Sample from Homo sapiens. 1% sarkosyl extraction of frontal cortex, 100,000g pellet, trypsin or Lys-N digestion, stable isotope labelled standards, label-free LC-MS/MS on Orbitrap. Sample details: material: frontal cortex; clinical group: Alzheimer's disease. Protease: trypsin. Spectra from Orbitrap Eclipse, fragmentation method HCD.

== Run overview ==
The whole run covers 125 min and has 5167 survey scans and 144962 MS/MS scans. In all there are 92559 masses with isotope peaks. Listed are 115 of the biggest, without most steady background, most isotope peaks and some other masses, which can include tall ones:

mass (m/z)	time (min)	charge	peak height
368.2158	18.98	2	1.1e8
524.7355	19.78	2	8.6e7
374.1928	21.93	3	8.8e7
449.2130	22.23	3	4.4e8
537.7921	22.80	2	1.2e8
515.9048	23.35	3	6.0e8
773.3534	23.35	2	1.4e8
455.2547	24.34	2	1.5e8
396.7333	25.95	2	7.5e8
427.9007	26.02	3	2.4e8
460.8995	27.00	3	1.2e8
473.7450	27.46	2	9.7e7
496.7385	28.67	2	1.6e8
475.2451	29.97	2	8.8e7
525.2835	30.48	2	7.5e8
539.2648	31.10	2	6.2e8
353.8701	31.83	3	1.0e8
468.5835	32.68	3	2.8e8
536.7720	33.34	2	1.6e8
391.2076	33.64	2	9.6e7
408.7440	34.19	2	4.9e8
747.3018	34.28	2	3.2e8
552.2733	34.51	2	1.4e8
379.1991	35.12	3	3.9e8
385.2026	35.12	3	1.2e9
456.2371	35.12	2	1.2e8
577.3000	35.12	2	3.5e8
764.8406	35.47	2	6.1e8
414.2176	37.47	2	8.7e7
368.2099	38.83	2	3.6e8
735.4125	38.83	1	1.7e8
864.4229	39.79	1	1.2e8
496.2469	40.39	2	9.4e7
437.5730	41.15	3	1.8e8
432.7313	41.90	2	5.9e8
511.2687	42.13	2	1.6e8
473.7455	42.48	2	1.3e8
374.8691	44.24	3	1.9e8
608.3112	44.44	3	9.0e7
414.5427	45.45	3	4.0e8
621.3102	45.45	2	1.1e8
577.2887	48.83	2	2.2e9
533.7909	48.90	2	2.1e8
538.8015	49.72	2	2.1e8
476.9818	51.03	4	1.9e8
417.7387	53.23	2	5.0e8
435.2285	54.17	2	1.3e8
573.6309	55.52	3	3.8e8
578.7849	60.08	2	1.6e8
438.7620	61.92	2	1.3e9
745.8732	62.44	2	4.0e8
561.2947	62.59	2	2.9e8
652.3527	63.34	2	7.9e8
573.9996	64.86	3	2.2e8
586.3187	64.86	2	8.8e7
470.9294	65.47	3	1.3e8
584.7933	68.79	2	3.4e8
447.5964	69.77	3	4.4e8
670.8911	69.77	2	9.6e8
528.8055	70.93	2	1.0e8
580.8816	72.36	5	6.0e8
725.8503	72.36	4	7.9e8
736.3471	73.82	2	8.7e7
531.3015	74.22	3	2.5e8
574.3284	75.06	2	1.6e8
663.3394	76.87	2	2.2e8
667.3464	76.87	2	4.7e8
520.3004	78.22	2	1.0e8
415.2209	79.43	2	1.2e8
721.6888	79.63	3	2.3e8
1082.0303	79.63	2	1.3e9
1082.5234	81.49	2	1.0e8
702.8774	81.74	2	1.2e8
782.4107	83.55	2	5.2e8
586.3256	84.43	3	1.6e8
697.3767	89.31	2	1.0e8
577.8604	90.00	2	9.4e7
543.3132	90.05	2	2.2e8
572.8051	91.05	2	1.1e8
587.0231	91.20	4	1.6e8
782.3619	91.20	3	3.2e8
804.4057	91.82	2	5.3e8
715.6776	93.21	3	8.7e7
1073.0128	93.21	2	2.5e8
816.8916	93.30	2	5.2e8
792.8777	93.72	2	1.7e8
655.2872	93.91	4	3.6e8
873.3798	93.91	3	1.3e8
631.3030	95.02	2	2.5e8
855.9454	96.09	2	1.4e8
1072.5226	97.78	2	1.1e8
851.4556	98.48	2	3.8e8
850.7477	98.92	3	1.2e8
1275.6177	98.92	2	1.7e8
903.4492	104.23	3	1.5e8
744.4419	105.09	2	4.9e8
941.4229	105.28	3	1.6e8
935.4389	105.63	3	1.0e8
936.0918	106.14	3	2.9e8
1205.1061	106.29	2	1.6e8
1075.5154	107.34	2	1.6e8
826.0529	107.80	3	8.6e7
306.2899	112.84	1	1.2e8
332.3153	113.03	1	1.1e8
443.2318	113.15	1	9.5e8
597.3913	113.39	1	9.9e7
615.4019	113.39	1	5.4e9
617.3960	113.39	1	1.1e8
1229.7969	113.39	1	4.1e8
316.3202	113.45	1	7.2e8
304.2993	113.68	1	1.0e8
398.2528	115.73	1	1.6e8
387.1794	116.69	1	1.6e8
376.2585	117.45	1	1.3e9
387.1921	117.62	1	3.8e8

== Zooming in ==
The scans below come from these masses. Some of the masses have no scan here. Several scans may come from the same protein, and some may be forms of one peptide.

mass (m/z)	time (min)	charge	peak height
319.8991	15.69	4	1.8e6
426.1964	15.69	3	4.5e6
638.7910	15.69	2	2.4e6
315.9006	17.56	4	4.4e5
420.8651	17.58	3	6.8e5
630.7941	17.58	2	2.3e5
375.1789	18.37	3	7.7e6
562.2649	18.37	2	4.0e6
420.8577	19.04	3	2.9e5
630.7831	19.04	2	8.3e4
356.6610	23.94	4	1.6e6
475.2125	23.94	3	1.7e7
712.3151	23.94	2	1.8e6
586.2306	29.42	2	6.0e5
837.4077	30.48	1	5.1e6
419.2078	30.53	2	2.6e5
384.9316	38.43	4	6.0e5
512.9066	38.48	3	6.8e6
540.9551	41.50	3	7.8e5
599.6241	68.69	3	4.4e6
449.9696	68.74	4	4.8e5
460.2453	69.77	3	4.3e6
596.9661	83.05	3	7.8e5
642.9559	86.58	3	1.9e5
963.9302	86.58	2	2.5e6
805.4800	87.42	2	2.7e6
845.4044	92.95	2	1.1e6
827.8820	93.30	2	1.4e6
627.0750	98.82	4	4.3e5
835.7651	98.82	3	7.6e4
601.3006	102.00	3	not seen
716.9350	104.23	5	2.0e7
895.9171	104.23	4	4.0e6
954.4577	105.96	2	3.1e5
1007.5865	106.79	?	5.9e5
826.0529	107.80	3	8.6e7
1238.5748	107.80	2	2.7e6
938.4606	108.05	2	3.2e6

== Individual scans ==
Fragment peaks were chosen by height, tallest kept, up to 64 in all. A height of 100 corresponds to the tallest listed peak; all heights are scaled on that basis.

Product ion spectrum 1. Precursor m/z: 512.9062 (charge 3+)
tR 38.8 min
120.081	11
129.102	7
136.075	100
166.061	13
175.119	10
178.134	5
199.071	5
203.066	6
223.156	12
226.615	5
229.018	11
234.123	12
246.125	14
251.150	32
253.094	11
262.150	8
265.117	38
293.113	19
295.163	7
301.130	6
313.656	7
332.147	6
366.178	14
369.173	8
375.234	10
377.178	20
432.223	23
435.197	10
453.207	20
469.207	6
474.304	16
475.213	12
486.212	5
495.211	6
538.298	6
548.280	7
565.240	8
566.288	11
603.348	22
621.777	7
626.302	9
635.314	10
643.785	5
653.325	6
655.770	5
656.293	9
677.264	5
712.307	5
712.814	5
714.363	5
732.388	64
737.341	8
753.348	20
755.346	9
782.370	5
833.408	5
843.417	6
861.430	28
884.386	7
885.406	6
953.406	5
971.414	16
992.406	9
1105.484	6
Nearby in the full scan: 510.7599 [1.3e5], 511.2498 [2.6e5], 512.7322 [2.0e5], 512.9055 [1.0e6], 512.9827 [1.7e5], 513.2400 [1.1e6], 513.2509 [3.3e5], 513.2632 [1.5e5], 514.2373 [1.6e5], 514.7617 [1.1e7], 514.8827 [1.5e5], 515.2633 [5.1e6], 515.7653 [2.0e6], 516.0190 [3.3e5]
Identified fragments: 295.163 [y2 +YL] | 432.223 [y3 +H] | 626.302 [y5 +GH] | 313.656 [y5++] | 755.346 [y6 +E] | 884.386 [y7 +E] | 971.414 [y8 +S] | 486.212 [y8++] | 643.785 [y11++ +DSI] | 712.307 [y12++ +H] | 475.213 [y12+++] | 251.150 [b2 +LH] | 366.178 [b3 +D] | 453.207 [b4 +S] | 566.288 [b5 +I] | 653.325 [b6 +S] | 782.370 [b7 +E] | 1105.484 [b10 +EGH] | 621.777 [b11++ +H] | 737.341 [y6-H2O] | 369.173 [y6-H2O++] | 953.406 [y8-H2O] | 435.197 [b4-H2O] | 548.280 [b5-H2O] | 635.314 [b6-H2O] | 223.156 [a2] | 538.298 [a5] | 203.066 [int(DS)] | 253.094 [int(HD)] | 301.130 [int(HY)] | 332.147 [int(GHH)] | 495.211 [int(GHHY)] | 136.075 [immonium Y] | 712.814 [y12++ isotope]
Top hit: LHDSISEEGHHYL, almost certain, 99%
From: Calcium/calmodulin-dependent protein kinase type II subunit alpha (CAMK2A, Q9UQM7)

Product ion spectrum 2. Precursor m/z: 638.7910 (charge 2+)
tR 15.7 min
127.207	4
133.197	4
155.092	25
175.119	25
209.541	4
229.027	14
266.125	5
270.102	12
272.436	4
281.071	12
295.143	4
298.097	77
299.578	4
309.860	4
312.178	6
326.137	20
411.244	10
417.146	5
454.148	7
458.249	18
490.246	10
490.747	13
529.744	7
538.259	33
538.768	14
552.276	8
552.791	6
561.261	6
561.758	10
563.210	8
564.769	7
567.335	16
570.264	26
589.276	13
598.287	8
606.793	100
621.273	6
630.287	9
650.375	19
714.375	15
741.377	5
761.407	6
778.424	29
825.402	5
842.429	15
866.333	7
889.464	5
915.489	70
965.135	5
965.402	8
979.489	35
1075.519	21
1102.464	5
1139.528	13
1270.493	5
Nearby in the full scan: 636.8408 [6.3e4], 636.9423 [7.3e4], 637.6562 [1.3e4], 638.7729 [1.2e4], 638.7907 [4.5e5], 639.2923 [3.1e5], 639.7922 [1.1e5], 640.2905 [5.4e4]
Identified fragments: 175.119 [y1 +R] | 312.178 [y2 +H] | 411.244 [y3 +V] | 567.335 [y5 +GV] | 714.375 [y6 +M[Oxidation]] | 842.429 [y7 +Q] | 979.489 [y8 +H] | 490.246 [y8++] | 1139.528 [y9 +C[Carbamidomethyl]] | 570.264 [y9++] | 298.097 [b2 +HC[Carbamidomethyl]] | 563.210 [b4 +HQ] | 866.333 [b7 +M[Oxidation]GV] | 965.402 [b8 +V] | 1102.464 [b9 +H] | 650.375 [y6-CH4SO] | 825.402 [y7-NH3] | 915.489 [y8-CH4SO] | 458.249 [y8-CH4SO++] | 1075.519 [y9-CH4SO] | 417.146 [b3-H2O] | 270.102 [a2] | 606.793 [precursor-CH4SO++] | 630.287 [precursor-NH3++]
Top hit: HC[Carbamidomethyl]HQM[Oxidation]GVVHR, almost certain, 99%
From: Calcium/calmodulin-dependent protein kinase type II subunit alpha (CAMK2A, Q9UQM7) (or a close relative)

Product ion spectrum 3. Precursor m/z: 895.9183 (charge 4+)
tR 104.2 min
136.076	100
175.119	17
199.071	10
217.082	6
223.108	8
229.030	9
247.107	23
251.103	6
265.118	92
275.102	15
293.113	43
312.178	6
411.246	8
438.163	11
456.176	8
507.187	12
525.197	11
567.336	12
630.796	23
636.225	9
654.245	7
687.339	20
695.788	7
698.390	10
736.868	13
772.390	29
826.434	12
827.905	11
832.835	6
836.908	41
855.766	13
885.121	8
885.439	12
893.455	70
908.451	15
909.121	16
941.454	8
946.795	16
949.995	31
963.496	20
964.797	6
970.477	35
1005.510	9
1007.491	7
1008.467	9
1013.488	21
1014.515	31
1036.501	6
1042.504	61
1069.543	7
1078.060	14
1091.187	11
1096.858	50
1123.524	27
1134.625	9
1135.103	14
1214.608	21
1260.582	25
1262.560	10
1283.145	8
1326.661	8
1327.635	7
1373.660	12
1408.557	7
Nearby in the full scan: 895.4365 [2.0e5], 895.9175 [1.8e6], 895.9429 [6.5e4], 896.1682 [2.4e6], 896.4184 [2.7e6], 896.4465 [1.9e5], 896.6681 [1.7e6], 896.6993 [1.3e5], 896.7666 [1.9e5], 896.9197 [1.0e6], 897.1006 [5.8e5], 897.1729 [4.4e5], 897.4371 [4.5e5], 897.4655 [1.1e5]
Against scan 2, this peptide measures about 2304.08 Da heavier. Recurring here: scan 2's y1, y2, y3 and y5.
Identified fragments: 175.119 [y1 +R] | 312.178 [y2 +H] | 411.246 [y3 +V] | 567.336 [y5 +GV] | 826.434 [y7 +QM] | 963.496 [y8 +H] | 1123.524 [y9 +C[Carbamidomethyl]] | 1260.582 [y10 +H] | 630.796 [y10++] | 1373.660 [y11 +L] | 687.339 [y11++] | 736.868 [y12++ +V] | 772.390 [y13++ +A] | 836.908 [y14++ +E] | 893.455 [y15++ +L] | 949.995 [y16++ +I] | 1078.060 [y18++ +QQ] | 1214.608 [y20++ +C[Carbamidomethyl]I] | 1283.145 [y21++ +H] | 855.766 [y21+++] | 1326.661 [y22++ +S] | 908.451 [y23+++ +A] | 946.795 [y24+++ +D] | 970.477 [y25+++ +A] | 1013.488 [y26+++ +E] | 1042.504 [y27+++ +S] | 1096.858 [y28+++ +Y] | 293.113 [b2 +EY] | 456.176 [b3 +Y] | 827.905 [y14-H2O++] | 1005.510 [y17-NH3++] | 1069.543 [y18-NH3++] | 275.102 [b2-H2O] | 438.163 [b3-H2O] | 525.197 [b4-H2O] | 654.245 [b5-H2O] | 1408.557 [b12-H2O] | 832.835 [b14-H2O++] | 265.118 [a2] | 199.071 [int(SE-H2O)] | 217.082 [int(SE)] | 223.108 [int(YS-CO)] | 251.103 [int(YS)] | 136.076 [immonium Y]
Top hit: EYYSEADASHC[Carbamidomethyl]IQQILEAVLHC[Carbamidomethyl]HQMGVVHR, almost certain, 99%
From: Calcium/calmodulin-dependent protein kinase type II subunit alpha (CAMK2A, Q9UQM7) (or a close relative)

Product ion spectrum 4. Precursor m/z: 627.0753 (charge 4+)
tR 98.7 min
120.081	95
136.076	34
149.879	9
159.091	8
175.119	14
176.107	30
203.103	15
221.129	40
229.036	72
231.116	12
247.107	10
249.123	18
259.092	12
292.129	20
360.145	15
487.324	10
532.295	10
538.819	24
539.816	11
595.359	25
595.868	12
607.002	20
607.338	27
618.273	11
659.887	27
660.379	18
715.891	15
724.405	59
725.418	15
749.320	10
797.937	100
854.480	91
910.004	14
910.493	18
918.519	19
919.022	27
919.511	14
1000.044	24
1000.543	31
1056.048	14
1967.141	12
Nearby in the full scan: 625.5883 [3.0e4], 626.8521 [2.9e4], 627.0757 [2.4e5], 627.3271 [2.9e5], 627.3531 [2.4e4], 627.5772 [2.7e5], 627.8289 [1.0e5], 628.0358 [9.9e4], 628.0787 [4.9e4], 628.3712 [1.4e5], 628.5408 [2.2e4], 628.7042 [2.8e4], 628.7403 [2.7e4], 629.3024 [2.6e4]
Identified fragments: 175.119 [y1 +R] | 538.819 [y10++] | 595.359 [y11++ +L] | 659.887 [y12++ +E] | 724.405 [y13++ +E] | 797.937 [y14++ +F] | 532.295 [y14+++] | 854.480 [y15++ +L] | 918.519 [y16++ +Q] | 1000.044 [y17++ +Y] | 249.123 [b2 +FT] | 715.891 [y13-NH3++] | 910.004 [y16-NH3++] | 1056.048 [y18-NH3++] | 231.116 [b2-H2O] | 221.129 [a2] | 259.092 [int(EE)] | 292.129 [int(YQ)] | 120.081 [immonium F] | 136.076 [immonium Y] | 919.022 [y16++ isotope] | 1000.543 [y17++ isotope]
Top hit: FTEEYQLFEELGKGAFSVVRR, almost certain, 99%
From: Calcium/calmodulin-dependent protein kinase type II subunit alpha (CAMK2A, Q9UQM7)

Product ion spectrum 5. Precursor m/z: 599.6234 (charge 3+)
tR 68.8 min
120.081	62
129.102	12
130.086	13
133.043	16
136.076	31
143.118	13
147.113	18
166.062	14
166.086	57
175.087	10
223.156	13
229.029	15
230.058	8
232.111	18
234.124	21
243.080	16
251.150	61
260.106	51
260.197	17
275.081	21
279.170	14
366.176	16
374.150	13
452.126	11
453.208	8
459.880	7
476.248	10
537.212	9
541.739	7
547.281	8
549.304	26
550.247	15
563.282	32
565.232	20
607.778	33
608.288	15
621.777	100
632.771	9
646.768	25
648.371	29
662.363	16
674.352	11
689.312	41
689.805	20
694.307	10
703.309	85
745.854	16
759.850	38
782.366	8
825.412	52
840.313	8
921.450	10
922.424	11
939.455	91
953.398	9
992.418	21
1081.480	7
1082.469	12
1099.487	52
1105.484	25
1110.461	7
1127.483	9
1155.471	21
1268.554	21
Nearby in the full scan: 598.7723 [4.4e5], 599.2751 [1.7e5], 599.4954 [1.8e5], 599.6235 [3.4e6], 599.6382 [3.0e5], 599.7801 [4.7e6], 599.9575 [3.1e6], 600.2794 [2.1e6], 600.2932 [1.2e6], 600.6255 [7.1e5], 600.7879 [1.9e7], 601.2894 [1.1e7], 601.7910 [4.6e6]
Compared with scan 1, this peptide measures about 260.15 Da heavier. The peaks in common include scan 1's b2, b3, b4, b7, b10 and b11++.
Identified fragments: 166.086 [y1 +F] | 279.170 [y2 +I] | 251.150 [b2 +LH] | 366.176 [b3 +D] | 453.208 [b4 +S] | 782.366 [b7 +ISE] | 1105.484 [b10 +EGH] | 621.777 [b11++ +H] | 703.309 [b12++ +Y] | 759.850 [b13++ +L] | 694.307 [b12-H2O++] | 223.156 [a2] | 120.081 [immonium F] | 136.076 [immonium Y]
Top hit: LHDSISEEGHHYLIF, almost certain, 99%
From: Calcium/calmodulin-dependent protein kinase type II subunit alpha (CAMK2A, Q9UQM7)

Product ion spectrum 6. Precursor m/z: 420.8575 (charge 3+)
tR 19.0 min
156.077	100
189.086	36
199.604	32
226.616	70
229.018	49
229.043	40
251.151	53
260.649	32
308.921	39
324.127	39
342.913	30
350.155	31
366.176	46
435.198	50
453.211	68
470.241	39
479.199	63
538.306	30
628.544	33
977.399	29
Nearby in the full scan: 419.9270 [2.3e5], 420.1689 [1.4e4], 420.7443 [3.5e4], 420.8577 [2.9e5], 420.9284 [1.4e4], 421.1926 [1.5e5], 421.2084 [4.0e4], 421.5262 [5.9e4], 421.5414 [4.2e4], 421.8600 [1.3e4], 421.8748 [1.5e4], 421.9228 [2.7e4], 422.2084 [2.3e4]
Relative to scan 1, this peptide measures about 276.15 Da lighter. The peaks in common include that scan's b2, b3 and b4. Moved by the same mass: scan 1's y3 to 156.077 (y1 here), y5 to 350.155 (y3 here), y6 to 479.199 (y4 here).
Identified fragments: 156.077 [y1 +H] | 350.155 [y3 +GH] | 479.199 [y4 +E] | 251.151 [b2 +LH] | 366.176 [b3 +D] | 453.211 [b4 +S] | 435.198 [b4-H2O]
Top hit: LHDSISEEGHH, almost certain, 99%
From: Calcium/calmodulin-dependent protein kinase type II subunit alpha (CAMK2A, Q9UQM7)

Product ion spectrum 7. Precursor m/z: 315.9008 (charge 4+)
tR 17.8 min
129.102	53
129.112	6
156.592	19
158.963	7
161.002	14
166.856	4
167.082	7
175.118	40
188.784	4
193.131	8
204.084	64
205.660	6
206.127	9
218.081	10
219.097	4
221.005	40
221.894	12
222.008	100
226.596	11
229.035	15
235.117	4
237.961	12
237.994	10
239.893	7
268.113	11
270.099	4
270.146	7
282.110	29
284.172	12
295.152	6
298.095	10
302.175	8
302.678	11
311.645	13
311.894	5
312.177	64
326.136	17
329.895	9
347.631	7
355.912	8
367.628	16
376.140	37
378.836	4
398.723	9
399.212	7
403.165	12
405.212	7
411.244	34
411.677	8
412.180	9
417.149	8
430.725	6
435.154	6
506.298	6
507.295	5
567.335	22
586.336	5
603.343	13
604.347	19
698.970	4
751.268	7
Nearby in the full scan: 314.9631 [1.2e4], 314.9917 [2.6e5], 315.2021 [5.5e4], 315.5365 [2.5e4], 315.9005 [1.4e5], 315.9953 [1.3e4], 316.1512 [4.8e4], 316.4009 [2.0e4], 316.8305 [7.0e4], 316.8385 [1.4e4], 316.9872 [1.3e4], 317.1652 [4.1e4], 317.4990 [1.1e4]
Against scan 2, this peptide measures about 15.99 Da lighter. Shared peaks include scan 2's b2, y1, y2, y3 and y5.
Identified fragments: 175.118 [y1 +R] | 312.177 [y2 +H] | 156.592 [y2++] | 411.244 [y3 +V] | 206.127 [y3++] | 567.335 [y5 +GV] | 284.172 [y5++] | 298.095 [b2 +HC[Carbamidomethyl]] | 435.154 [b3 +H] | 218.081 [b3++] | 282.110 [b4++ +Q] | 347.631 [b5++ +M] | 751.268 [b6 +G] | 376.140 [b6++] | 295.152 [y2-NH3] | 405.212 [y7-NH3++] | 417.149 [b3-H2O] | 367.628 [b6-NH3++] | 270.099 [a2] | 311.645 [precursor-NH3++++] | 129.112 [immonium R] | 311.894 [precursor-NH3++++ isotope]
Top hit: HC[Carbamidomethyl]HQMGVVHR, almost certain, 99%
From: Calcium/calmodulin-dependent protein kinase type II subunit alpha (CAMK2A, Q9UQM7) (or a close relative)

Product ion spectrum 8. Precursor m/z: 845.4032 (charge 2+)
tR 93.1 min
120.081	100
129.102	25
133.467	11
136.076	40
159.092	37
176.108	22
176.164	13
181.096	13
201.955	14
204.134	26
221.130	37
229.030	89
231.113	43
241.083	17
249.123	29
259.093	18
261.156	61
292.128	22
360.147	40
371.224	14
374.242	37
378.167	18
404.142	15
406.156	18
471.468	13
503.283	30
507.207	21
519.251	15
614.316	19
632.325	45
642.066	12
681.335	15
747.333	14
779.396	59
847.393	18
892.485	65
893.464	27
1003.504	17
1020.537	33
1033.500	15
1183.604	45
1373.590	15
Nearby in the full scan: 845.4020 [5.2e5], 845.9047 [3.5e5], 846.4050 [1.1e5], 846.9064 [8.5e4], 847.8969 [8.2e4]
Identified fragments: 204.134 [y1 +K[Carbamidomethyl]] | 261.156 [y2 +G] | 374.242 [y3 +L] | 503.283 [y4 +E] | 632.325 [y5 +E] | 779.396 [y6 +F] | 892.485 [y7 +L] | 1020.537 [y8 +Q] | 1183.604 [y9 +Y] | 249.123 [b2 +FT] | 378.167 [b3 +E] | 507.207 [b4 +E] | 614.316 [y5-H2O] | 1003.504 [y8-NH3] | 231.113 [b2-H2O] | 221.130 [a2] | 241.083 [int(EE-H2O)] | 259.093 [int(EE)] | 292.128 [int(YQ)] | 120.081 [immonium F] | 136.076 [immonium Y]
Top hit: FTEEYQLFEELGK[Carbamidomethyl], more likely than not, 70%
From: Calcium/calmodulin-dependent protein kinase type II subunit alpha (CAMK2A, Q9UQM7), if the peptide is right

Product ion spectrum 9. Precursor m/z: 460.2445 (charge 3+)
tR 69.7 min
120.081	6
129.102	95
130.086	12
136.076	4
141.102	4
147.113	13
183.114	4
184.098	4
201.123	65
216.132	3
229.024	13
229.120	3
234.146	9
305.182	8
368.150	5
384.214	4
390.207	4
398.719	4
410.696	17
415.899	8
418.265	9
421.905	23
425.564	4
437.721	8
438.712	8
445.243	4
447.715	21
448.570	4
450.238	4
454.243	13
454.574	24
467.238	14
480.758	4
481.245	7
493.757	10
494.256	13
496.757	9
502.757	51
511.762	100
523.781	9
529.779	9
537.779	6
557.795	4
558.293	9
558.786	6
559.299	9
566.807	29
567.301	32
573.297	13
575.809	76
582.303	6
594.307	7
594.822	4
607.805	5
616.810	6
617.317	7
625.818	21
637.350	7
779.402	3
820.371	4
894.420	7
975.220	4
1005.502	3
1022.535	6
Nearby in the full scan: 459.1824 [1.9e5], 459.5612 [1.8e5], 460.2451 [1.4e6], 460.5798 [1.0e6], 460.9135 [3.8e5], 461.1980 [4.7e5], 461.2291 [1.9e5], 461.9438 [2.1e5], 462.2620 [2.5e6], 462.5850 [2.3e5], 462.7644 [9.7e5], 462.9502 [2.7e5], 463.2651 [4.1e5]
Identified fragments: 147.113 [y1 +K] | 234.146 [y2 +S] | 305.182 [y3 +A] | 418.265 [y4 +L] | 511.762 [y9++] | 575.809 [y10++ +K] | 421.905 [y11+++ +L] | 229.120 [b2 +DL] | 368.150 [b6++] | 481.245 [b8++ +LL] | 537.779 [b9++ +L] | 573.297 [b10++ +A] | 616.810 [b11++ +S] | 129.102 [y1-H2O] | 130.086 [y1-NH3] | 216.132 [y2-H2O] | 1005.502 [y9-NH3] | 502.757 [y9-H2O++] | 566.807 [y10-H2O++] | 567.301 [y10-NH3++] | 607.805 [b11-H2O++] | 201.123 [a2] | 454.243 [precursor-H2O+++] | 454.574 [precursor-NH3+++] | 617.317 [b11++ isotope]
Top hit: DLKPENLLLASK, carrying a calcium ion in place of two protons (+37.947 Da) at an undetermined site, highly likely, 90%
From: Calcium/calmodulin-dependent protein kinase type II subunit alpha (CAMK2A, Q9UQM7) (or a close relative)

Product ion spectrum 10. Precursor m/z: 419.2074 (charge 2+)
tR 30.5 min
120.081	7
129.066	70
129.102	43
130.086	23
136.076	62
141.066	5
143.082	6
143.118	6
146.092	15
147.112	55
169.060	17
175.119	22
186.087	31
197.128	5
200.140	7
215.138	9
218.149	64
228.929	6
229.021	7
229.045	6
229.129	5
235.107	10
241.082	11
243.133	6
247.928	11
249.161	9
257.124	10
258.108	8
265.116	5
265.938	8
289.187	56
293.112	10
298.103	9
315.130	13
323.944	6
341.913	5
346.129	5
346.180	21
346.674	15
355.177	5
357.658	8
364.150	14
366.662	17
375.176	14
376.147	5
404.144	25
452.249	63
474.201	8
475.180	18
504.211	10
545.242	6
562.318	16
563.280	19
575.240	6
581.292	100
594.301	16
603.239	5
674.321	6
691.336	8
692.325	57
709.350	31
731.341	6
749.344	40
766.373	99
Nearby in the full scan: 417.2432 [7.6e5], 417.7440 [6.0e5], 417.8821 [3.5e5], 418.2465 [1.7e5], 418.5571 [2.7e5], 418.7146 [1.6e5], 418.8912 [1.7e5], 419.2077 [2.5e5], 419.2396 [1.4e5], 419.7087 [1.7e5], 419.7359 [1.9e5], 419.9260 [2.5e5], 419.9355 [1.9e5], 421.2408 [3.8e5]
Identified fragments: 147.112 [y1 +K] | 218.149 [y2 +A] | 289.187 [y3 +A] | 452.249 [y4 +Y] | 581.292 [y5 +E] | 709.350 [y6 +Q] | 355.177 [y6++] | 766.373 [y7 +G] | 129.066 [b2 +AG] | 257.124 [b3 +Q] | 129.102 [y1-H2O] | 130.086 [y1-NH3] | 200.140 [y2-H2O] | 563.280 [y5-H2O] | 691.336 [y6-H2O] | 692.325 [y6-NH3] | 749.344 [y7-NH3] | 375.176 [y7-NH3++] | 603.239 [b6-NH3] | 229.129 [a3] | 143.082 [int(AA)] | 186.087 [int(GQ)] | 235.107 [int(YA)] | 258.108 [int(QE)] | 265.116 [int(EY-CO)] | 293.112 [int(EY)] | 315.130 [int(GQE)] | 364.150 [int(EYA)] | 136.076 [immonium Y]
Top hit: AGQEYAAK, almost certain, 99%
From: Calcium/calmodulin-dependent protein kinase type II subunit alpha (CAMK2A, Q9UQM7)

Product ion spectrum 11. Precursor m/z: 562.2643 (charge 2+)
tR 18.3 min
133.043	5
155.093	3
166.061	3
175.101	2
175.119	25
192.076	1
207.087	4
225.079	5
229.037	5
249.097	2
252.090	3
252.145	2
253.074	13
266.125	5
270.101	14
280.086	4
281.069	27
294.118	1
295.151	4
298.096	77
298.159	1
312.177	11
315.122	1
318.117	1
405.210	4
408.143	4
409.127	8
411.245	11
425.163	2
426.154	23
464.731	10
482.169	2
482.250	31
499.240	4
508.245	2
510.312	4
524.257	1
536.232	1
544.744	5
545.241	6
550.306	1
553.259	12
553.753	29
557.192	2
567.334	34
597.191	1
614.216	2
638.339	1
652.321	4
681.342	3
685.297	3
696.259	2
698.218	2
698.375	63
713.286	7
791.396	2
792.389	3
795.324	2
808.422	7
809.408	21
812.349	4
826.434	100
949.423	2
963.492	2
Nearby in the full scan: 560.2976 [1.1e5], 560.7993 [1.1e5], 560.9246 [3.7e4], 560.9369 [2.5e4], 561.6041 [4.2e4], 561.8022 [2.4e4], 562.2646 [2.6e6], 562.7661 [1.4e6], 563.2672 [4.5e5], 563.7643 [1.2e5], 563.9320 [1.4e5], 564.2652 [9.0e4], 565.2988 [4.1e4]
Compared with scan 7, this peptide measures about 137.06 Da lighter. Shared peaks include that scan's y1, y2, y3 and y5. Shifted by that mass: scan 7's b3 to 298.096 (b2 here), b6 to 614.216 (b5 here).
Identified fragments: 175.119 [y1 +R] | 312.177 [y2 +H] | 411.245 [y3 +V] | 510.312 [y4 +V] | 567.334 [y5 +G] | 698.375 [y6 +M] | 826.434 [y7 +Q] | 963.492 [y8 +H] | 482.250 [y8++] | 298.096 [b2 +C[Carbamidomethyl]H] | 426.154 [b3 +Q] | 557.192 [b4 +M] | 614.216 [b5 +G] | 713.286 [b6 +V] | 812.349 [b7 +V] | 295.151 [y2-NH3] | 550.306 [y5-NH3] | 681.342 [y6-NH3] | 809.408 [y7-NH3] | 405.210 [y7-NH3++] | 280.086 [b2-H2O] | 408.143 [b3-H2O] | 409.127 [b3-NH3] | 597.191 [b5-NH3] | 696.259 [b6-NH3] | 795.324 [b7-NH3] | 133.043 [a1] | 270.101 [a2] | 553.259 [precursor-H2O++] | 553.753 [precursor-NH3++] | 266.125 [int(HQ)]
Top hit: C[Carbamidomethyl]HQMGVVHR, almost certain, 99%
From: Calcium/calmodulin-dependent protein kinase type II subunit alpha (CAMK2A, Q9UQM7) (or a close relative)

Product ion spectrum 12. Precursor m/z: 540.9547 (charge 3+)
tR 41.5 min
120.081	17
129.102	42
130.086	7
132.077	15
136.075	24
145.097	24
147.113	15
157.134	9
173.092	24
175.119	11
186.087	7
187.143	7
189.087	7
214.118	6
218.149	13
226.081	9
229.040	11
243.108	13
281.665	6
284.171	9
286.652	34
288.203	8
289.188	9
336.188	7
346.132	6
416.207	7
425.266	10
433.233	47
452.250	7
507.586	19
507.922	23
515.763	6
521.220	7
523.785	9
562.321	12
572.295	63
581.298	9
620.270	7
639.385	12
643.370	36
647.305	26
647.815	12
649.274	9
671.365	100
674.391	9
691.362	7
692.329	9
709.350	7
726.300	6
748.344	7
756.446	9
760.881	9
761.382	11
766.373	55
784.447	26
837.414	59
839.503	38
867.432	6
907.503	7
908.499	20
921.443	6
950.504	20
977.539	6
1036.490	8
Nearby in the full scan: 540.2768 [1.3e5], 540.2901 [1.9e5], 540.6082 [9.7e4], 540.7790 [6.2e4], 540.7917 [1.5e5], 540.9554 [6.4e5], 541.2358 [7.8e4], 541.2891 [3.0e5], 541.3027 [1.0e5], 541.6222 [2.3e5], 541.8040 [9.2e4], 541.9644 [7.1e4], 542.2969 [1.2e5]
Compared with scan 10, the neutral mass is about 783.44 Da heavier. Shared peaks include scan 10's y1, y2, y3, y4, y5, y6 and y7.
Identified fragments: 147.113 [y1 +K] | 218.149 [y2 +A] | 289.188 [y3 +A] | 145.097 [y3++] | 452.250 [y4 +Y] | 581.298 [y5 +E] | 709.350 [y6 +Q] | 766.373 [y7 +G] | 837.414 [y8 +A] | 950.504 [y9 +L] | 416.207 [b3 +RC[Carbamidomethyl]V] | 572.295 [b4 +K[Formyl]] | 286.652 [b4++] | 671.365 [b5 +V] | 336.188 [b5++] | 784.447 [b6 +L] | 129.102 [y1-H2O] | 130.086 [y1-NH3] | 692.329 [y6-NH3] | 643.370 [a5] | 186.087 [int(GQ)] | 136.075 [immonium Y]
Top hit: RC[Carbamidomethyl]VK[Formyl]VLAGQEYAAK, highly likely, 90%
From: Calcium/calmodulin-dependent protein kinase type II subunit alpha (CAMK2A, Q9UQM7)

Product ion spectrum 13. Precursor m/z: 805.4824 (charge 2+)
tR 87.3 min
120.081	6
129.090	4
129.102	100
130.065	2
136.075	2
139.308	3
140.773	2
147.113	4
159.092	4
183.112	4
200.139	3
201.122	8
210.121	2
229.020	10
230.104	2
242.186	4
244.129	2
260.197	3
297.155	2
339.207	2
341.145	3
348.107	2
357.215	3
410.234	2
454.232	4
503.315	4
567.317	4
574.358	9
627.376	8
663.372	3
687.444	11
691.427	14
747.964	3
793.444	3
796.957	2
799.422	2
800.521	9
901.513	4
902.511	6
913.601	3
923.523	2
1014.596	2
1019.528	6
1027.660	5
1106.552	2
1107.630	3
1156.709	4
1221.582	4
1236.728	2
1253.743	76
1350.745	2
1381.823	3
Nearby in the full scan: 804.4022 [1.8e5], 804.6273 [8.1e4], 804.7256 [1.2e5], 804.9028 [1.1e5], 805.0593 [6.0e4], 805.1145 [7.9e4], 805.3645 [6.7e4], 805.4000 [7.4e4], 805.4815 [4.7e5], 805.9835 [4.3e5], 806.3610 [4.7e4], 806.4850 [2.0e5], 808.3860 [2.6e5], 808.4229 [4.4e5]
Against scan 9, this peptide measures about 231.24 Da heavier. The peaks in common include scan 9's y1. Moved by the same mass, divided by the ion's charge: that scan's y9++ to 627.376 (y11++ here), y10++ to 691.427 (y12++ here).
Identified fragments: 147.113 [y1 +K] | 260.197 [y2 +L] | 503.315 [y4 +S[Formyl]K] | 574.358 [y5 +A] | 687.444 [y6 +L] | 800.521 [y7 +L] | 913.601 [y8 +L] | 1027.660 [y9 +N] | 1156.709 [y10 +E] | 1253.743 [y11 +P] | 627.376 [y11++] | 1381.823 [y12 +K] | 691.427 [y12++] | 747.964 [y13++ +L] | 357.215 [b3 +DLK] | 923.523 [b8] | 1107.630 [b10 +LA] | 1350.745 [b12 +S[Formyl]K] | 129.102 [y1-H2O] | 242.186 [y2-H2O] | 1236.728 [y11-NH3] | 339.207 [b3-H2O] | 201.122 [a2] | 796.957 [precursor-NH3++] | 244.129 [int(S[Formyl]K)] | 341.145 [int(PEN)] | 454.232 [int(PENL)] | 567.317 [int(PENLL)]
Top hit: DLKPENLLLAS[Formyl]KLK, about even, 55% or DLKPENLLLASK[Formyl]LK, less likely, 30%
From: Calcium/calmodulin-dependent protein kinase type II subunit alpha (CAMK2A, Q9UQM7)

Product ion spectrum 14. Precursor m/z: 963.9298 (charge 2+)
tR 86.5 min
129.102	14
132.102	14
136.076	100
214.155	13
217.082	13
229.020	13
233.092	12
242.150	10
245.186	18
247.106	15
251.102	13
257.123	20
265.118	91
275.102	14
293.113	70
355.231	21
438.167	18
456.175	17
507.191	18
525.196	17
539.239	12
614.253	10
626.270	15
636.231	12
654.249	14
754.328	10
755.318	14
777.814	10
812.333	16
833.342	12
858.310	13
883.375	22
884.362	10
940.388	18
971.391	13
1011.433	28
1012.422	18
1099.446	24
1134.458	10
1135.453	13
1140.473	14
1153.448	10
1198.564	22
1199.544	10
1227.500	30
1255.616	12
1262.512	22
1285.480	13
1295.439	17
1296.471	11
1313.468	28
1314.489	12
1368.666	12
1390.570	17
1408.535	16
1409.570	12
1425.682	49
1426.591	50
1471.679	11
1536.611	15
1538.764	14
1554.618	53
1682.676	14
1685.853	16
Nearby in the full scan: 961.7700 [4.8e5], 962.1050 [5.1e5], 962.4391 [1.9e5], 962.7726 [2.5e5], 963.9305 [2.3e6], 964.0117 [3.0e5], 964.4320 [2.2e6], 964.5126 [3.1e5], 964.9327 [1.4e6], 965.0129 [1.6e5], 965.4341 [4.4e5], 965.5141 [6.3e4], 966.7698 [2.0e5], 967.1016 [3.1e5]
Identified fragments: 132.102 [y1 +L] | 245.186 [y2 +I] | 1255.616 [y11] | 1471.679 [y13 +SE] | 293.113 [b2 +EY] | 456.175 [b3 +Y] | 858.310 [b7] | 1153.448 [b10 +ASH] | 1313.468 [b11 +C[Carbamidomethyl]] | 1554.618 [b13 +IQ] | 777.814 [b13++] | 1682.676 [b14 +Q] | 355.231 [y3-H2O] | 275.102 [b2-H2O] | 438.167 [b3-H2O] | 525.196 [b4-H2O] | 654.249 [b5-H2O] | 1408.535 [b12-H2O] | 1536.611 [b13-H2O] | 833.342 [b14-NH3++] | 265.118 [a2] | 1285.480 [a11] | 214.155 [int(IQ-CO)] | 217.082 [int(SE)] | 233.092 [int(YS-H2O)] | 242.150 [int(IQ)] | 251.102 [int(YS)] | 257.123 [int(QQ)] | 539.239 [int(HC[Carbamidomethyl]IQ)] | 136.076 [immonium Y]
Top hit: EYYSEADASHC[Carbamidomethyl]IQQIL, almost certain, 99%
From: Calcium/calmodulin-dependent protein kinase type II subunit alpha (CAMK2A, Q9UQM7) (or a close relative)

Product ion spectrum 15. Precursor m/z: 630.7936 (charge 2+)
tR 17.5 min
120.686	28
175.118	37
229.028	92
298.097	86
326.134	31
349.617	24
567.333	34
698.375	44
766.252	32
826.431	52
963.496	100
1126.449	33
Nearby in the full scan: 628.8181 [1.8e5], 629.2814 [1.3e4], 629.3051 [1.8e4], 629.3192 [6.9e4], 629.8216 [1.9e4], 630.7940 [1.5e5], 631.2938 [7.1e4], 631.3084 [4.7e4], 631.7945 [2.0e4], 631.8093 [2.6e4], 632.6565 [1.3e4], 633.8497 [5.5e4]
The same neutral mass as scan 7, in a different charge state and at about the same time. Recurring here: scan 7's b2, y1 and y5.
Identified fragments: 175.118 [y1 +R] | 567.333 [y5] | 698.375 [y6 +M] | 826.431 [y7 +Q] | 963.496 [y8 +H] | 298.097 [b2 +HC[Carbamidomethyl]]
Top hit: HC[Carbamidomethyl]HQMGVVHR, almost certain, 99%
From: Calcium/calmodulin-dependent protein kinase type II subunit alpha (CAMK2A, Q9UQM7) (or a close relative)

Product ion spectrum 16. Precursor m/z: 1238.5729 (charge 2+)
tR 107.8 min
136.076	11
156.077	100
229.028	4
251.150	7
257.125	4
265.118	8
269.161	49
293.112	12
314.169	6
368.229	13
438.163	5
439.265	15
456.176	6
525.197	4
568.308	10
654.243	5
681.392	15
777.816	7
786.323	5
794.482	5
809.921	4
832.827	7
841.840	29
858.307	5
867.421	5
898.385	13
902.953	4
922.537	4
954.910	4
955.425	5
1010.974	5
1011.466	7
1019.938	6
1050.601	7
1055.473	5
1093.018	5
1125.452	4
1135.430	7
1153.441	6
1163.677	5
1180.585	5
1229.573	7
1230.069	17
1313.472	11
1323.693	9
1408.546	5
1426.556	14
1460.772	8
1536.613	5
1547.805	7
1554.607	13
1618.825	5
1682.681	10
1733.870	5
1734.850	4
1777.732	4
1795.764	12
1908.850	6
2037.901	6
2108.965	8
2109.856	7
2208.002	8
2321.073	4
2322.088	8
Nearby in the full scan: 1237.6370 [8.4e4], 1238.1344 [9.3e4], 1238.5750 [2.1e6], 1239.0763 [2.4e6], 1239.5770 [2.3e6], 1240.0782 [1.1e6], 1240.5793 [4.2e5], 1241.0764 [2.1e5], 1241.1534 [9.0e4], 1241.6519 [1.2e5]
Against scan 14, this peptide measures about 549.29 Da heavier. Recurring here: that scan's b2, b3, b7, b10, b11, b13, b13++ and b14. Moved by the same mass: that scan's y1 to 681.392 (y6 here), y2 to 794.482 (y7 here).
Identified fragments: 156.077 [y1 +H] | 269.161 [y2 +L] | 368.229 [y3 +V] | 439.265 [y4 +A] | 568.308 [y5 +E] | 681.392 [y6 +L] | 794.482 [y7 +I] | 922.537 [y8 +Q] | 1050.601 [y9 +Q] | 1163.677 [y10 +I] | 1323.693 [y11 +C[Carbamidomethyl]] | 1460.772 [y12 +H] | 1547.805 [y13 +S] | 1618.825 [y14 +A] | 809.921 [y14++] | 1733.870 [y15 +D] | 867.421 [y15++] | 902.953 [y16++ +A] | 1010.974 [y18++ +SE] | 293.112 [b2 +EY] | 456.176 [b3 +Y] | 858.307 [b7] | 1153.441 [b10 +ASH] | 1313.472 [b11 +C[Carbamidomethyl]] | 1426.556 [b12 +I] | 1554.607 [b13 +Q] | 777.816 [b13++] | 1682.681 [b14 +Q] | 841.840 [b14++] | 1795.764 [b15 +I] | 898.385 [b15++] | 1908.850 [b16 +L] | 954.910 [b16++] | 2037.901 [b17 +E] | 2108.965 [b18 +A] | 2208.002 [b19 +V] | 2321.073 [b20 +L] | 251.150 [y2-H2O] | 438.163 [b3-H2O] | 525.197 [b4-H2O] | 654.243 [b5-H2O] | 1135.430 [b10-H2O] | 1408.546 [b12-H2O] | 1536.613 [b13-H2O] | 832.827 [b14-H2O++] | 1777.732 [b15-H2O] | 265.118 [a2] | 1125.452 [a10] | 1229.573 [precursor-H2O++] | 1230.069 [precursor-NH3++] | 257.125 [int(QQ)] | 314.169 [int(LEA)] | 136.076 [immonium Y] | 2322.088 [b20 isotope]
Top hit: EYYSEADASHC[Carbamidomethyl]IQQILEAVLH, almost certain, 99%
From: Calcium/calmodulin-dependent protein kinase type II subunit alpha (CAMK2A, Q9UQM7) (or a close relative)

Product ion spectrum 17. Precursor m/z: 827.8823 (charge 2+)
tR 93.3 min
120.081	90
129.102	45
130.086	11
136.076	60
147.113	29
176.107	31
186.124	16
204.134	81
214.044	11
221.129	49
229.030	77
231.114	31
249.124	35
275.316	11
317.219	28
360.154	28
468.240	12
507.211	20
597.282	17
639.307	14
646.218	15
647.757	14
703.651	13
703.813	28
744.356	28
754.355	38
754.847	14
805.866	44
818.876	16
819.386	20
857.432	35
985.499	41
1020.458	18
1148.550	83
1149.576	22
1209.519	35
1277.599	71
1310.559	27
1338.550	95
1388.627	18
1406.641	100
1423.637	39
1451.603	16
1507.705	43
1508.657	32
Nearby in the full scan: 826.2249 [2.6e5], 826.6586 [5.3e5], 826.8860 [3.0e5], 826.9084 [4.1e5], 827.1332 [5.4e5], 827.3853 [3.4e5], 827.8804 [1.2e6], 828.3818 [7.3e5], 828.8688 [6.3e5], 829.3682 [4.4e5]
Identified fragments: 147.113 [y1 +K] | 204.134 [y2 +G] | 317.219 [y3 +L] | 468.240 [y4 +E[Cation:Na]] | 597.282 [y5 +E] | 744.356 [y6 +F] | 857.432 [y7 +L] | 985.499 [y8 +Q] | 1148.550 [y9 +Y] | 1277.599 [y10 +E] | 639.307 [y10++] | 1406.641 [y11 +E] | 703.813 [y11++] | 1507.705 [y12 +T] | 754.355 [y12++] | 249.124 [b2 +FT] | 507.211 [b4 +EE] | 1338.550 [b10] | 1508.657 [b12 +LG] | 129.102 [y1-H2O] | 130.086 [y1-NH3] | 186.124 [y2-H2O] | 1388.627 [y11-H2O] | 231.114 [b2-H2O] | 360.154 [b3-H2O] | 221.129 [a2] | 1310.559 [a10] | 818.876 [precursor-H2O++] | 819.386 [precursor-NH3++] | 120.081 [immonium F] | 136.076 [immonium Y]
Top hit: FTEEYQLFEELGK and a sodium ion in place of a proton (+21.982 Da), position not fixed by the fragments, highly likely, 90%
From: Calcium/calmodulin-dependent protein kinase type II subunit alpha (CAMK2A, Q9UQM7)

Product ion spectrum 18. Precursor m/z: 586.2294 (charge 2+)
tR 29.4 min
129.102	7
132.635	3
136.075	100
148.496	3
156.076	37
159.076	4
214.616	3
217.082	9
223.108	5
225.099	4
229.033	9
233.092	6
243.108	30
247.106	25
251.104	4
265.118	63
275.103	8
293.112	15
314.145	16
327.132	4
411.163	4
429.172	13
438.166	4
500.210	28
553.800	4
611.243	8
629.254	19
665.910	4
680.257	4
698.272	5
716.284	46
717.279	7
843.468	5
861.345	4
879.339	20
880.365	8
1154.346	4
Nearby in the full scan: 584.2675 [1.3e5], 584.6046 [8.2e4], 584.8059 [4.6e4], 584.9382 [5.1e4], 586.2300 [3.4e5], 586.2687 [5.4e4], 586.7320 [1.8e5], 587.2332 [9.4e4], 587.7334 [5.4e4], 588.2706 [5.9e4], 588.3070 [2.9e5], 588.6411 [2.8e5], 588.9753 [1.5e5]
Compared with scan 14, the neutral mass is about 755.40 Da lighter. Shared peaks include that scan's b2. Shifted by that mass: scan 14's y11 to 500.210 (y5 here), y13 to 716.284 (y7 here).
Identified fragments: 156.076 [y1 +H] | 243.108 [y2 +S] | 314.145 [y3 +A] | 429.172 [y4 +D] | 500.210 [y5 +A] | 629.254 [y6 +E] | 716.284 [y7 +S] | 879.339 [y8 +Y] | 293.112 [b2 +EY] | 225.099 [y2-H2O] | 411.163 [y4-H2O] | 611.243 [y6-H2O] | 698.272 [y7-H2O] | 275.103 [b2-H2O] | 438.166 [b3-H2O] | 265.118 [a2] | 159.076 [int(AS)] | 217.082 [int(SE)] | 223.108 [int(YS-CO)] | 233.092 [int(YS-H2O)] | 251.104 [int(YS)] | 327.132 [int(YY)] | 136.075 [immonium Y]
Top hit: EYYSEADASH, almost certain, 99%
From: Calcium/calmodulin-dependent protein kinase type II subunit alpha (CAMK2A, Q9UQM7) (or a close relative)

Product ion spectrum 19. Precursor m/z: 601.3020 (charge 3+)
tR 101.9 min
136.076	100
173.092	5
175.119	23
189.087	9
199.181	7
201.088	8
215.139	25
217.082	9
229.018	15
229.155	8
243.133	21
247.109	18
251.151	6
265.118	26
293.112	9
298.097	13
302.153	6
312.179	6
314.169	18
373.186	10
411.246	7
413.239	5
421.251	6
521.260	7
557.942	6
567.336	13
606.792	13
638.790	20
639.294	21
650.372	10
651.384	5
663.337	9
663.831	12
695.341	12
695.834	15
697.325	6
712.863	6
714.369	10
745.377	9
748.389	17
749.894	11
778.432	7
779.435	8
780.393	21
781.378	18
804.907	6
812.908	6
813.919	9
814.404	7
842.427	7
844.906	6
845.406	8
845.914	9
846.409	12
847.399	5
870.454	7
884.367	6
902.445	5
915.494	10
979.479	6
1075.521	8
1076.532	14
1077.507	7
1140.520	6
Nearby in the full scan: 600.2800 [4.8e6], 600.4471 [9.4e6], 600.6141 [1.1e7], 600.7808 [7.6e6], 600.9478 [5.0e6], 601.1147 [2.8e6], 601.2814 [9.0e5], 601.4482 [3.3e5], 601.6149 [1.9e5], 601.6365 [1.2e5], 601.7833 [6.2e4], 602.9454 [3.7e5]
Against scan 2, the neutral mass is about 525.32 Da heavier. The peaks in common include that scan's y1, y2, y3, y5, y6, y7 and y8.
Identified fragments: 175.119 [y1 +R] | 312.179 [y2 +H] | 411.246 [y3 +V] | 567.336 [y5 +GV] | 714.369 [y6 +M[Oxidation]] | 842.427 [y7 +Q] | 979.479 [y8 +H] | 638.790 [y10++ +HC[Carbamidomethyl]] | 695.341 [y11++ +L] | 780.393 [y13++ +AV] | 844.906 [y14++ +E] | 243.133 [b2 +LE] | 314.169 [b3 +A] | 413.239 [b4 +V] | 814.404 [b14++] | 650.372 [y6-CH4SO] | 778.432 [y7-CH4SO] | 915.494 [y8-CH4SO] | 1075.521 [y9-CH4SO] | 606.792 [y10-CH4SO++] | 663.337 [y11-CH4SO++] | 748.389 [y13-CH4SO++] | 812.908 [y14-CH4SO++] | 215.139 [a2] | 639.294 [y10++ isotope] | 845.406 [y14++ isotope] | 845.914 [y14++ 2nd isotope] | 846.409 [y14++ 3rd isotope]
Top hit: LEAVLHC[Carbamidomethyl]HQM[Oxidation]GVVHR, almost certain, 99%
From: Calcium/calmodulin-dependent protein kinase type II subunit alpha (CAMK2A, Q9UQM7) (or a close relative)

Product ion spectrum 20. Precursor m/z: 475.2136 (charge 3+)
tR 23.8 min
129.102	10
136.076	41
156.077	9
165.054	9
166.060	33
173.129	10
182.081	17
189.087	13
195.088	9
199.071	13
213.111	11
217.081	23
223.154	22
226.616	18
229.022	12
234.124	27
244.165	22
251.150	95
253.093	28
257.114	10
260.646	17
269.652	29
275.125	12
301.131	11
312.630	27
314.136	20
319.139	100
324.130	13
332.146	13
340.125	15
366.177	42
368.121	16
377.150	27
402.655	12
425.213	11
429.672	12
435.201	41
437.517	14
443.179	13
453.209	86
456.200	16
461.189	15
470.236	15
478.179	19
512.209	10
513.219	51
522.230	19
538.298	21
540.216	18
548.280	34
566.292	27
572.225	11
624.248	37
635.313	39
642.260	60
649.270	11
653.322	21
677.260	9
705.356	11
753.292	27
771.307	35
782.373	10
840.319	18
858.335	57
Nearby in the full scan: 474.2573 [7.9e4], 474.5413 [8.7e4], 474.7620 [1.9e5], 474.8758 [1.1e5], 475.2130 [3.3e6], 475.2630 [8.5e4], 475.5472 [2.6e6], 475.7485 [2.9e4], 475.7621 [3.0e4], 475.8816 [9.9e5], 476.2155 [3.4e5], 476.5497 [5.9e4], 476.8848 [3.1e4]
Relative to scan 1, the neutral mass is about 113.08 Da lighter. Recurring here: scan 1's b2, b3, b4, b5, b6 and b7. Moved by the same mass, divided by the ion's charge: that scan's y2 to 182.081 (y1 here), y3 to 319.139 (y2 here), y5 to 513.219 (y4 here), y5++ to 257.114 (y4++ here), y6 to 642.260 (y5 here).
Identified fragments: 182.081 [y1 +Y] | 319.139 [y2 +H] | 456.200 [y3 +H] | 513.219 [y4 +G] | 257.114 [y4++] | 642.260 [y5 +E] | 771.307 [y6 +E] | 858.335 [y7 +S] | 429.672 [y7++] | 437.517 [y11+++] | 251.150 [b2 +LH] | 366.177 [b3 +D] | 453.209 [b4 +S] | 566.292 [b5 +I] | 653.322 [b6 +S] | 782.373 [b7 +E] | 301.131 [y2-H2O] | 624.248 [y5-H2O] | 312.630 [y5-H2O++] | 753.292 [y6-H2O] | 377.150 [y6-H2O++] | 840.319 [y7-H2O] | 435.201 [b4-H2O] | 548.280 [b5-H2O] | 635.313 [b6-H2O] | 223.154 [a2] | 425.213 [a4] | 538.298 [a5] | 189.087 [int(SE-CO)] | 195.088 [int(GH)] | 199.071 [int(SE-H2O)] | 217.081 [int(SE)] | 253.093 [int(HD)] | 275.125 [int(HH)] | 324.130 [int(EGH)] | 332.146 [int(GHH)] | 340.125 [int(HDS)] | 461.189 [int(EGHH)] | 136.076 [immonium Y]
Top hit: LHDSISEEGHHY, almost certain, 99%
From: Calcium/calmodulin-dependent protein kinase type II subunit alpha (CAMK2A, Q9UQM7)

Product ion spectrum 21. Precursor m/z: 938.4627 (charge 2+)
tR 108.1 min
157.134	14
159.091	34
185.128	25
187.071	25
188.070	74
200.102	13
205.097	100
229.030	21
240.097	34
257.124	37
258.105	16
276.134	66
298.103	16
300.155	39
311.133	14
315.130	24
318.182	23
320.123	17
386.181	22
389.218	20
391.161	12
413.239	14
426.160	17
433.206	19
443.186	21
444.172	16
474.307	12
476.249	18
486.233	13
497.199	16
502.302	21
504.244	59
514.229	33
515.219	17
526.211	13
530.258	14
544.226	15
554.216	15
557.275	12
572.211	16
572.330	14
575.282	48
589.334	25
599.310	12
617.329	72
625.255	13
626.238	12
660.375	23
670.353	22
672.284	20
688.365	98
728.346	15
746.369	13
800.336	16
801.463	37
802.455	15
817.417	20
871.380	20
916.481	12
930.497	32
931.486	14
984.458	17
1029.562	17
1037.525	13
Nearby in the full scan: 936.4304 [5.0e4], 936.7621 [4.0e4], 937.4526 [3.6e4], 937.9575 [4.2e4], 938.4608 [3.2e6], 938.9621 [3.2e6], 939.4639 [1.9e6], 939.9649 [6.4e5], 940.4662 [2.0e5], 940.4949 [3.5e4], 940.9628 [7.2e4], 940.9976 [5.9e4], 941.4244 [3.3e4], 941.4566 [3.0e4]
Identified fragments: 205.097 [y1 +W] | 276.134 [y2 +A] | 185.128 [b2 +LA] | 300.155 [b3 +D] | 504.244 [b5 +FG] | 617.329 [b6 +L] | 688.365 [b7 +A] | 930.497 [b9 +IE] | 1029.562 [b10 +V] | 386.181 [y3-H2O] | 515.219 [y4-NH3] | 486.233 [b5-H2O] | 670.353 [b7-H2O] | 157.134 [a2] | 476.249 [a5] | 589.334 [a6] | 660.375 [a7] | 187.071 [int(AD)] | 200.102 [int(QA)] | 257.124 [int(QQ)] | 315.130 [int(GEQ)] | 318.182 [int(FGL)] | 320.123 [int(DFG)] | 389.218 [int(FGLA)] | 391.161 [int(ADFG)] | 413.239 [int(AIEV)] | 433.206 [int(DFGL)] | 443.186 [int(GEQQ)] | 444.172 [int(EGEQ)] | 159.091 [immonium W]
Top hit: LADFGLAIEVEGEQQAW, almost certain, 99%
From: Calcium/calmodulin-dependent protein kinase type II subunit alpha (CAMK2A, Q9UQM7)

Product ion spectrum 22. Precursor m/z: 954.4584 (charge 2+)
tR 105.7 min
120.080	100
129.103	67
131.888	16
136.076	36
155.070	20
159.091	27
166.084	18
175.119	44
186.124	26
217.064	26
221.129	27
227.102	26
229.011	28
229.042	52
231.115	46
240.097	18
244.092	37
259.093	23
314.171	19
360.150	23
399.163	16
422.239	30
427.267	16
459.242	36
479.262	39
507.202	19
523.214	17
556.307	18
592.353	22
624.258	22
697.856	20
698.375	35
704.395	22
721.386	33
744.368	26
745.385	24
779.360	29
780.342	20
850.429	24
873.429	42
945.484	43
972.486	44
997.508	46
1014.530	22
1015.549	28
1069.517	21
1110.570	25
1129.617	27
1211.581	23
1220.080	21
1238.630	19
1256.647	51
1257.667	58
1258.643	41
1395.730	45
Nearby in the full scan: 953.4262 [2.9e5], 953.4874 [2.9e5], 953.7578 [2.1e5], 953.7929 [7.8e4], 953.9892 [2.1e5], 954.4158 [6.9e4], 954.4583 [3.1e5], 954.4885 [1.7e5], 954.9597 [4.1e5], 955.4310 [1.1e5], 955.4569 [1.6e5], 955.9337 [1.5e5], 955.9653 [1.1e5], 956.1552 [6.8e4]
Against scan 17, the neutral mass is about 253.15 Da heavier. Shared peaks include that scan's b4. Moved by the same mass: scan 17's y4 to 721.386 (y7 here), y5 to 850.429 (y8 here), y6 to 997.508 (y9 here), y7 to 1110.570 (y10 here), y8 to 1238.630 (y11 here).
Identified fragments: 166.084 [y1 +F] | 422.239 [y4 +KGA] | 479.262 [y5 +G] | 592.353 [y6 +L] | 721.386 [y7 +E] | 850.429 [y8 +E] | 997.508 [y9 +F] | 1110.570 [y10 +L] | 1238.630 [y11 +Q] | 507.202 [b4] | 231.115 [b2-H2O] | 360.150 [b3-H2O] | 221.129 [a2] | 120.080 [immonium F] | 136.076 [immonium Y]
Top hit: FTEEYQLFEELGKGAF, almost certain, 99%
From: Calcium/calmodulin-dependent protein kinase type II subunit alpha (CAMK2A, Q9UQM7)

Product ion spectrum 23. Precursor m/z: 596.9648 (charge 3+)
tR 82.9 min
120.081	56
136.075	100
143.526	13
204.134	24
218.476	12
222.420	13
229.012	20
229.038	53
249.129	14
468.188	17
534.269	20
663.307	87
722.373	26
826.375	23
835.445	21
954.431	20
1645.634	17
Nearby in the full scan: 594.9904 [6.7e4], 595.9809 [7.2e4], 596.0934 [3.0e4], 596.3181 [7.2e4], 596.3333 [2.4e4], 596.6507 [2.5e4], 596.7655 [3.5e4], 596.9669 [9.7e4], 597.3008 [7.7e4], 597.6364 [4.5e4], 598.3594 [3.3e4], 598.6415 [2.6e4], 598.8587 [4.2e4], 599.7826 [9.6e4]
Identified fragments: 204.134 [y2 +GK] | 722.373 [y6] | 534.269 [b4] | 663.307 [b5 +E] | 826.375 [b6 +Y] | 954.431 [b7 +Q] | 120.081 [immonium F] | 136.075 [immonium Y]
Top hit: RFTEEYQLFEELGK, highly likely, 90%
From: Calcium/calmodulin-dependent protein kinase type II subunit alpha (CAMK2A, Q9UQM7)

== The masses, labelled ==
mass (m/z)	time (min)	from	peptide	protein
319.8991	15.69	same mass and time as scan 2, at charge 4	HC[Carbamidomethyl]HQM[Oxidation]GVVHR	CAMK2A (or a close relative)
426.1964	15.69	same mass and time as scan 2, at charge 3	HC[Carbamidomethyl]HQM[Oxidation]GVVHR	CAMK2A (or a close relative)
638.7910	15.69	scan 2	HC[Carbamidomethyl]HQM[Oxidation]GVVHR	CAMK2A (or a close relative)
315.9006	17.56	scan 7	HC[Carbamidomethyl]HQMGVVHR	CAMK2A (or a close relative)
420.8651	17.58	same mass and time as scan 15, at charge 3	HC[Carbamidomethyl]HQMGVVHR	CAMK2A (or a close relative)
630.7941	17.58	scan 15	HC[Carbamidomethyl]HQMGVVHR	CAMK2A (or a close relative)
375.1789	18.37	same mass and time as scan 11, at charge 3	C[Carbamidomethyl]HQMGVVHR	CAMK2A (or a close relative)
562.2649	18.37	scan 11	C[Carbamidomethyl]HQMGVVHR	CAMK2A (or a close relative)
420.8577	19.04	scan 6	LHDSISEEGHH	CAMK2A
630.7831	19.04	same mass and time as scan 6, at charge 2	LHDSISEEGHH	CAMK2A
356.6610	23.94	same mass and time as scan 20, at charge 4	LHDSISEEGHHY	CAMK2A
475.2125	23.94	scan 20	LHDSISEEGHHY	CAMK2A
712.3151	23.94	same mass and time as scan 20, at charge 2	LHDSISEEGHHY	CAMK2A
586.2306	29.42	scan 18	EYYSEADASH	CAMK2A (or a close relative)
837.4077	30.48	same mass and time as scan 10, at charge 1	AGQEYAAK	CAMK2A
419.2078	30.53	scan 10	AGQEYAAK	CAMK2A
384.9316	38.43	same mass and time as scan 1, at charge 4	LHDSISEEGHHYL	CAMK2A
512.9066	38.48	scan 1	LHDSISEEGHHYL	CAMK2A
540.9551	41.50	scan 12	RC[Carbamidomethyl]VK[Formyl]VLAGQEYAAK	CAMK2A
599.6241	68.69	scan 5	LHDSISEEGHHYLIF	CAMK2A
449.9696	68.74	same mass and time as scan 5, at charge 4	LHDSISEEGHHYLIF	CAMK2A
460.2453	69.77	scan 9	DLKPENLLLASK and a calcium ion in place of two protons (+37.947 Da), position not fixed by the fragments	CAMK2A (or a close relative)
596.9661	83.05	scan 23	RFTEEYQLFEELGK	CAMK2A
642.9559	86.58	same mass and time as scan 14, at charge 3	EYYSEADASHC[Carbamidomethyl]IQQIL	CAMK2A (or a close relative)
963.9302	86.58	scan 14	EYYSEADASHC[Carbamidomethyl]IQQIL	CAMK2A (or a close relative)
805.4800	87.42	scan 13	DLKPENLLLAS[Formyl]KLK (site uncertain)	CAMK2A
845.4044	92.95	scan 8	FTEEYQLFEELGK[Carbamidomethyl] (uncertain)	CAMK2A, if the peptide is right
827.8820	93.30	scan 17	FTEEYQLFEELGK + a sodium ion in place of a proton (+21.982 Da) (site open)	CAMK2A
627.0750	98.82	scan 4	FTEEYQLFEELGKGAFSVVRR	CAMK2A
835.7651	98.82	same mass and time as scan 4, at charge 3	FTEEYQLFEELGKGAFSVVRR	CAMK2A
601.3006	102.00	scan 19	LEAVLHC[Carbamidomethyl]HQM[Oxidation]GVVHR	CAMK2A (or a close relative)
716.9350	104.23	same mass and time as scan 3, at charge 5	EYYSEADASHC[Carbamidomethyl]IQQILEAVLHC[Carbamidomethyl]HQMGVVHR	CAMK2A (or a close relative)
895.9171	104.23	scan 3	EYYSEADASHC[Carbamidomethyl]IQQILEAVLHC[Carbamidomethyl]HQMGVVHR	CAMK2A (or a close relative)
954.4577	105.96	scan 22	FTEEYQLFEELGKGAF	CAMK2A
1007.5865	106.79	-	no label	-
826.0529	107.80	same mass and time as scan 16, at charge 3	EYYSEADASHC[Carbamidomethyl]IQQILEAVLH	CAMK2A (or a close relative)
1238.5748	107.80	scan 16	EYYSEADASHC[Carbamidomethyl]IQQILEAVLH	CAMK2A (or a close relative)
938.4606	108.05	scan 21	LADFGLAIEVEGEQQAW	CAMK2A

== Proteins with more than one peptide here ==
- Scans 1, 2, 3, 4, 5, 6, 7, 9, 10, 11, 12, 13, 14, 15, 16, 17, 18, 19, 20, 21, 22 and 23: 20 peptides of Calcium/calmodulin-dependent protein kinase type II subunit alpha (CAMK2A, Q9UQM7). These scans cover residues 8-42, 75-89, 105-148 and 154-170 of its 478 residues. 8 of the peptides could also come from a close relative. Scan 8 may belong here too.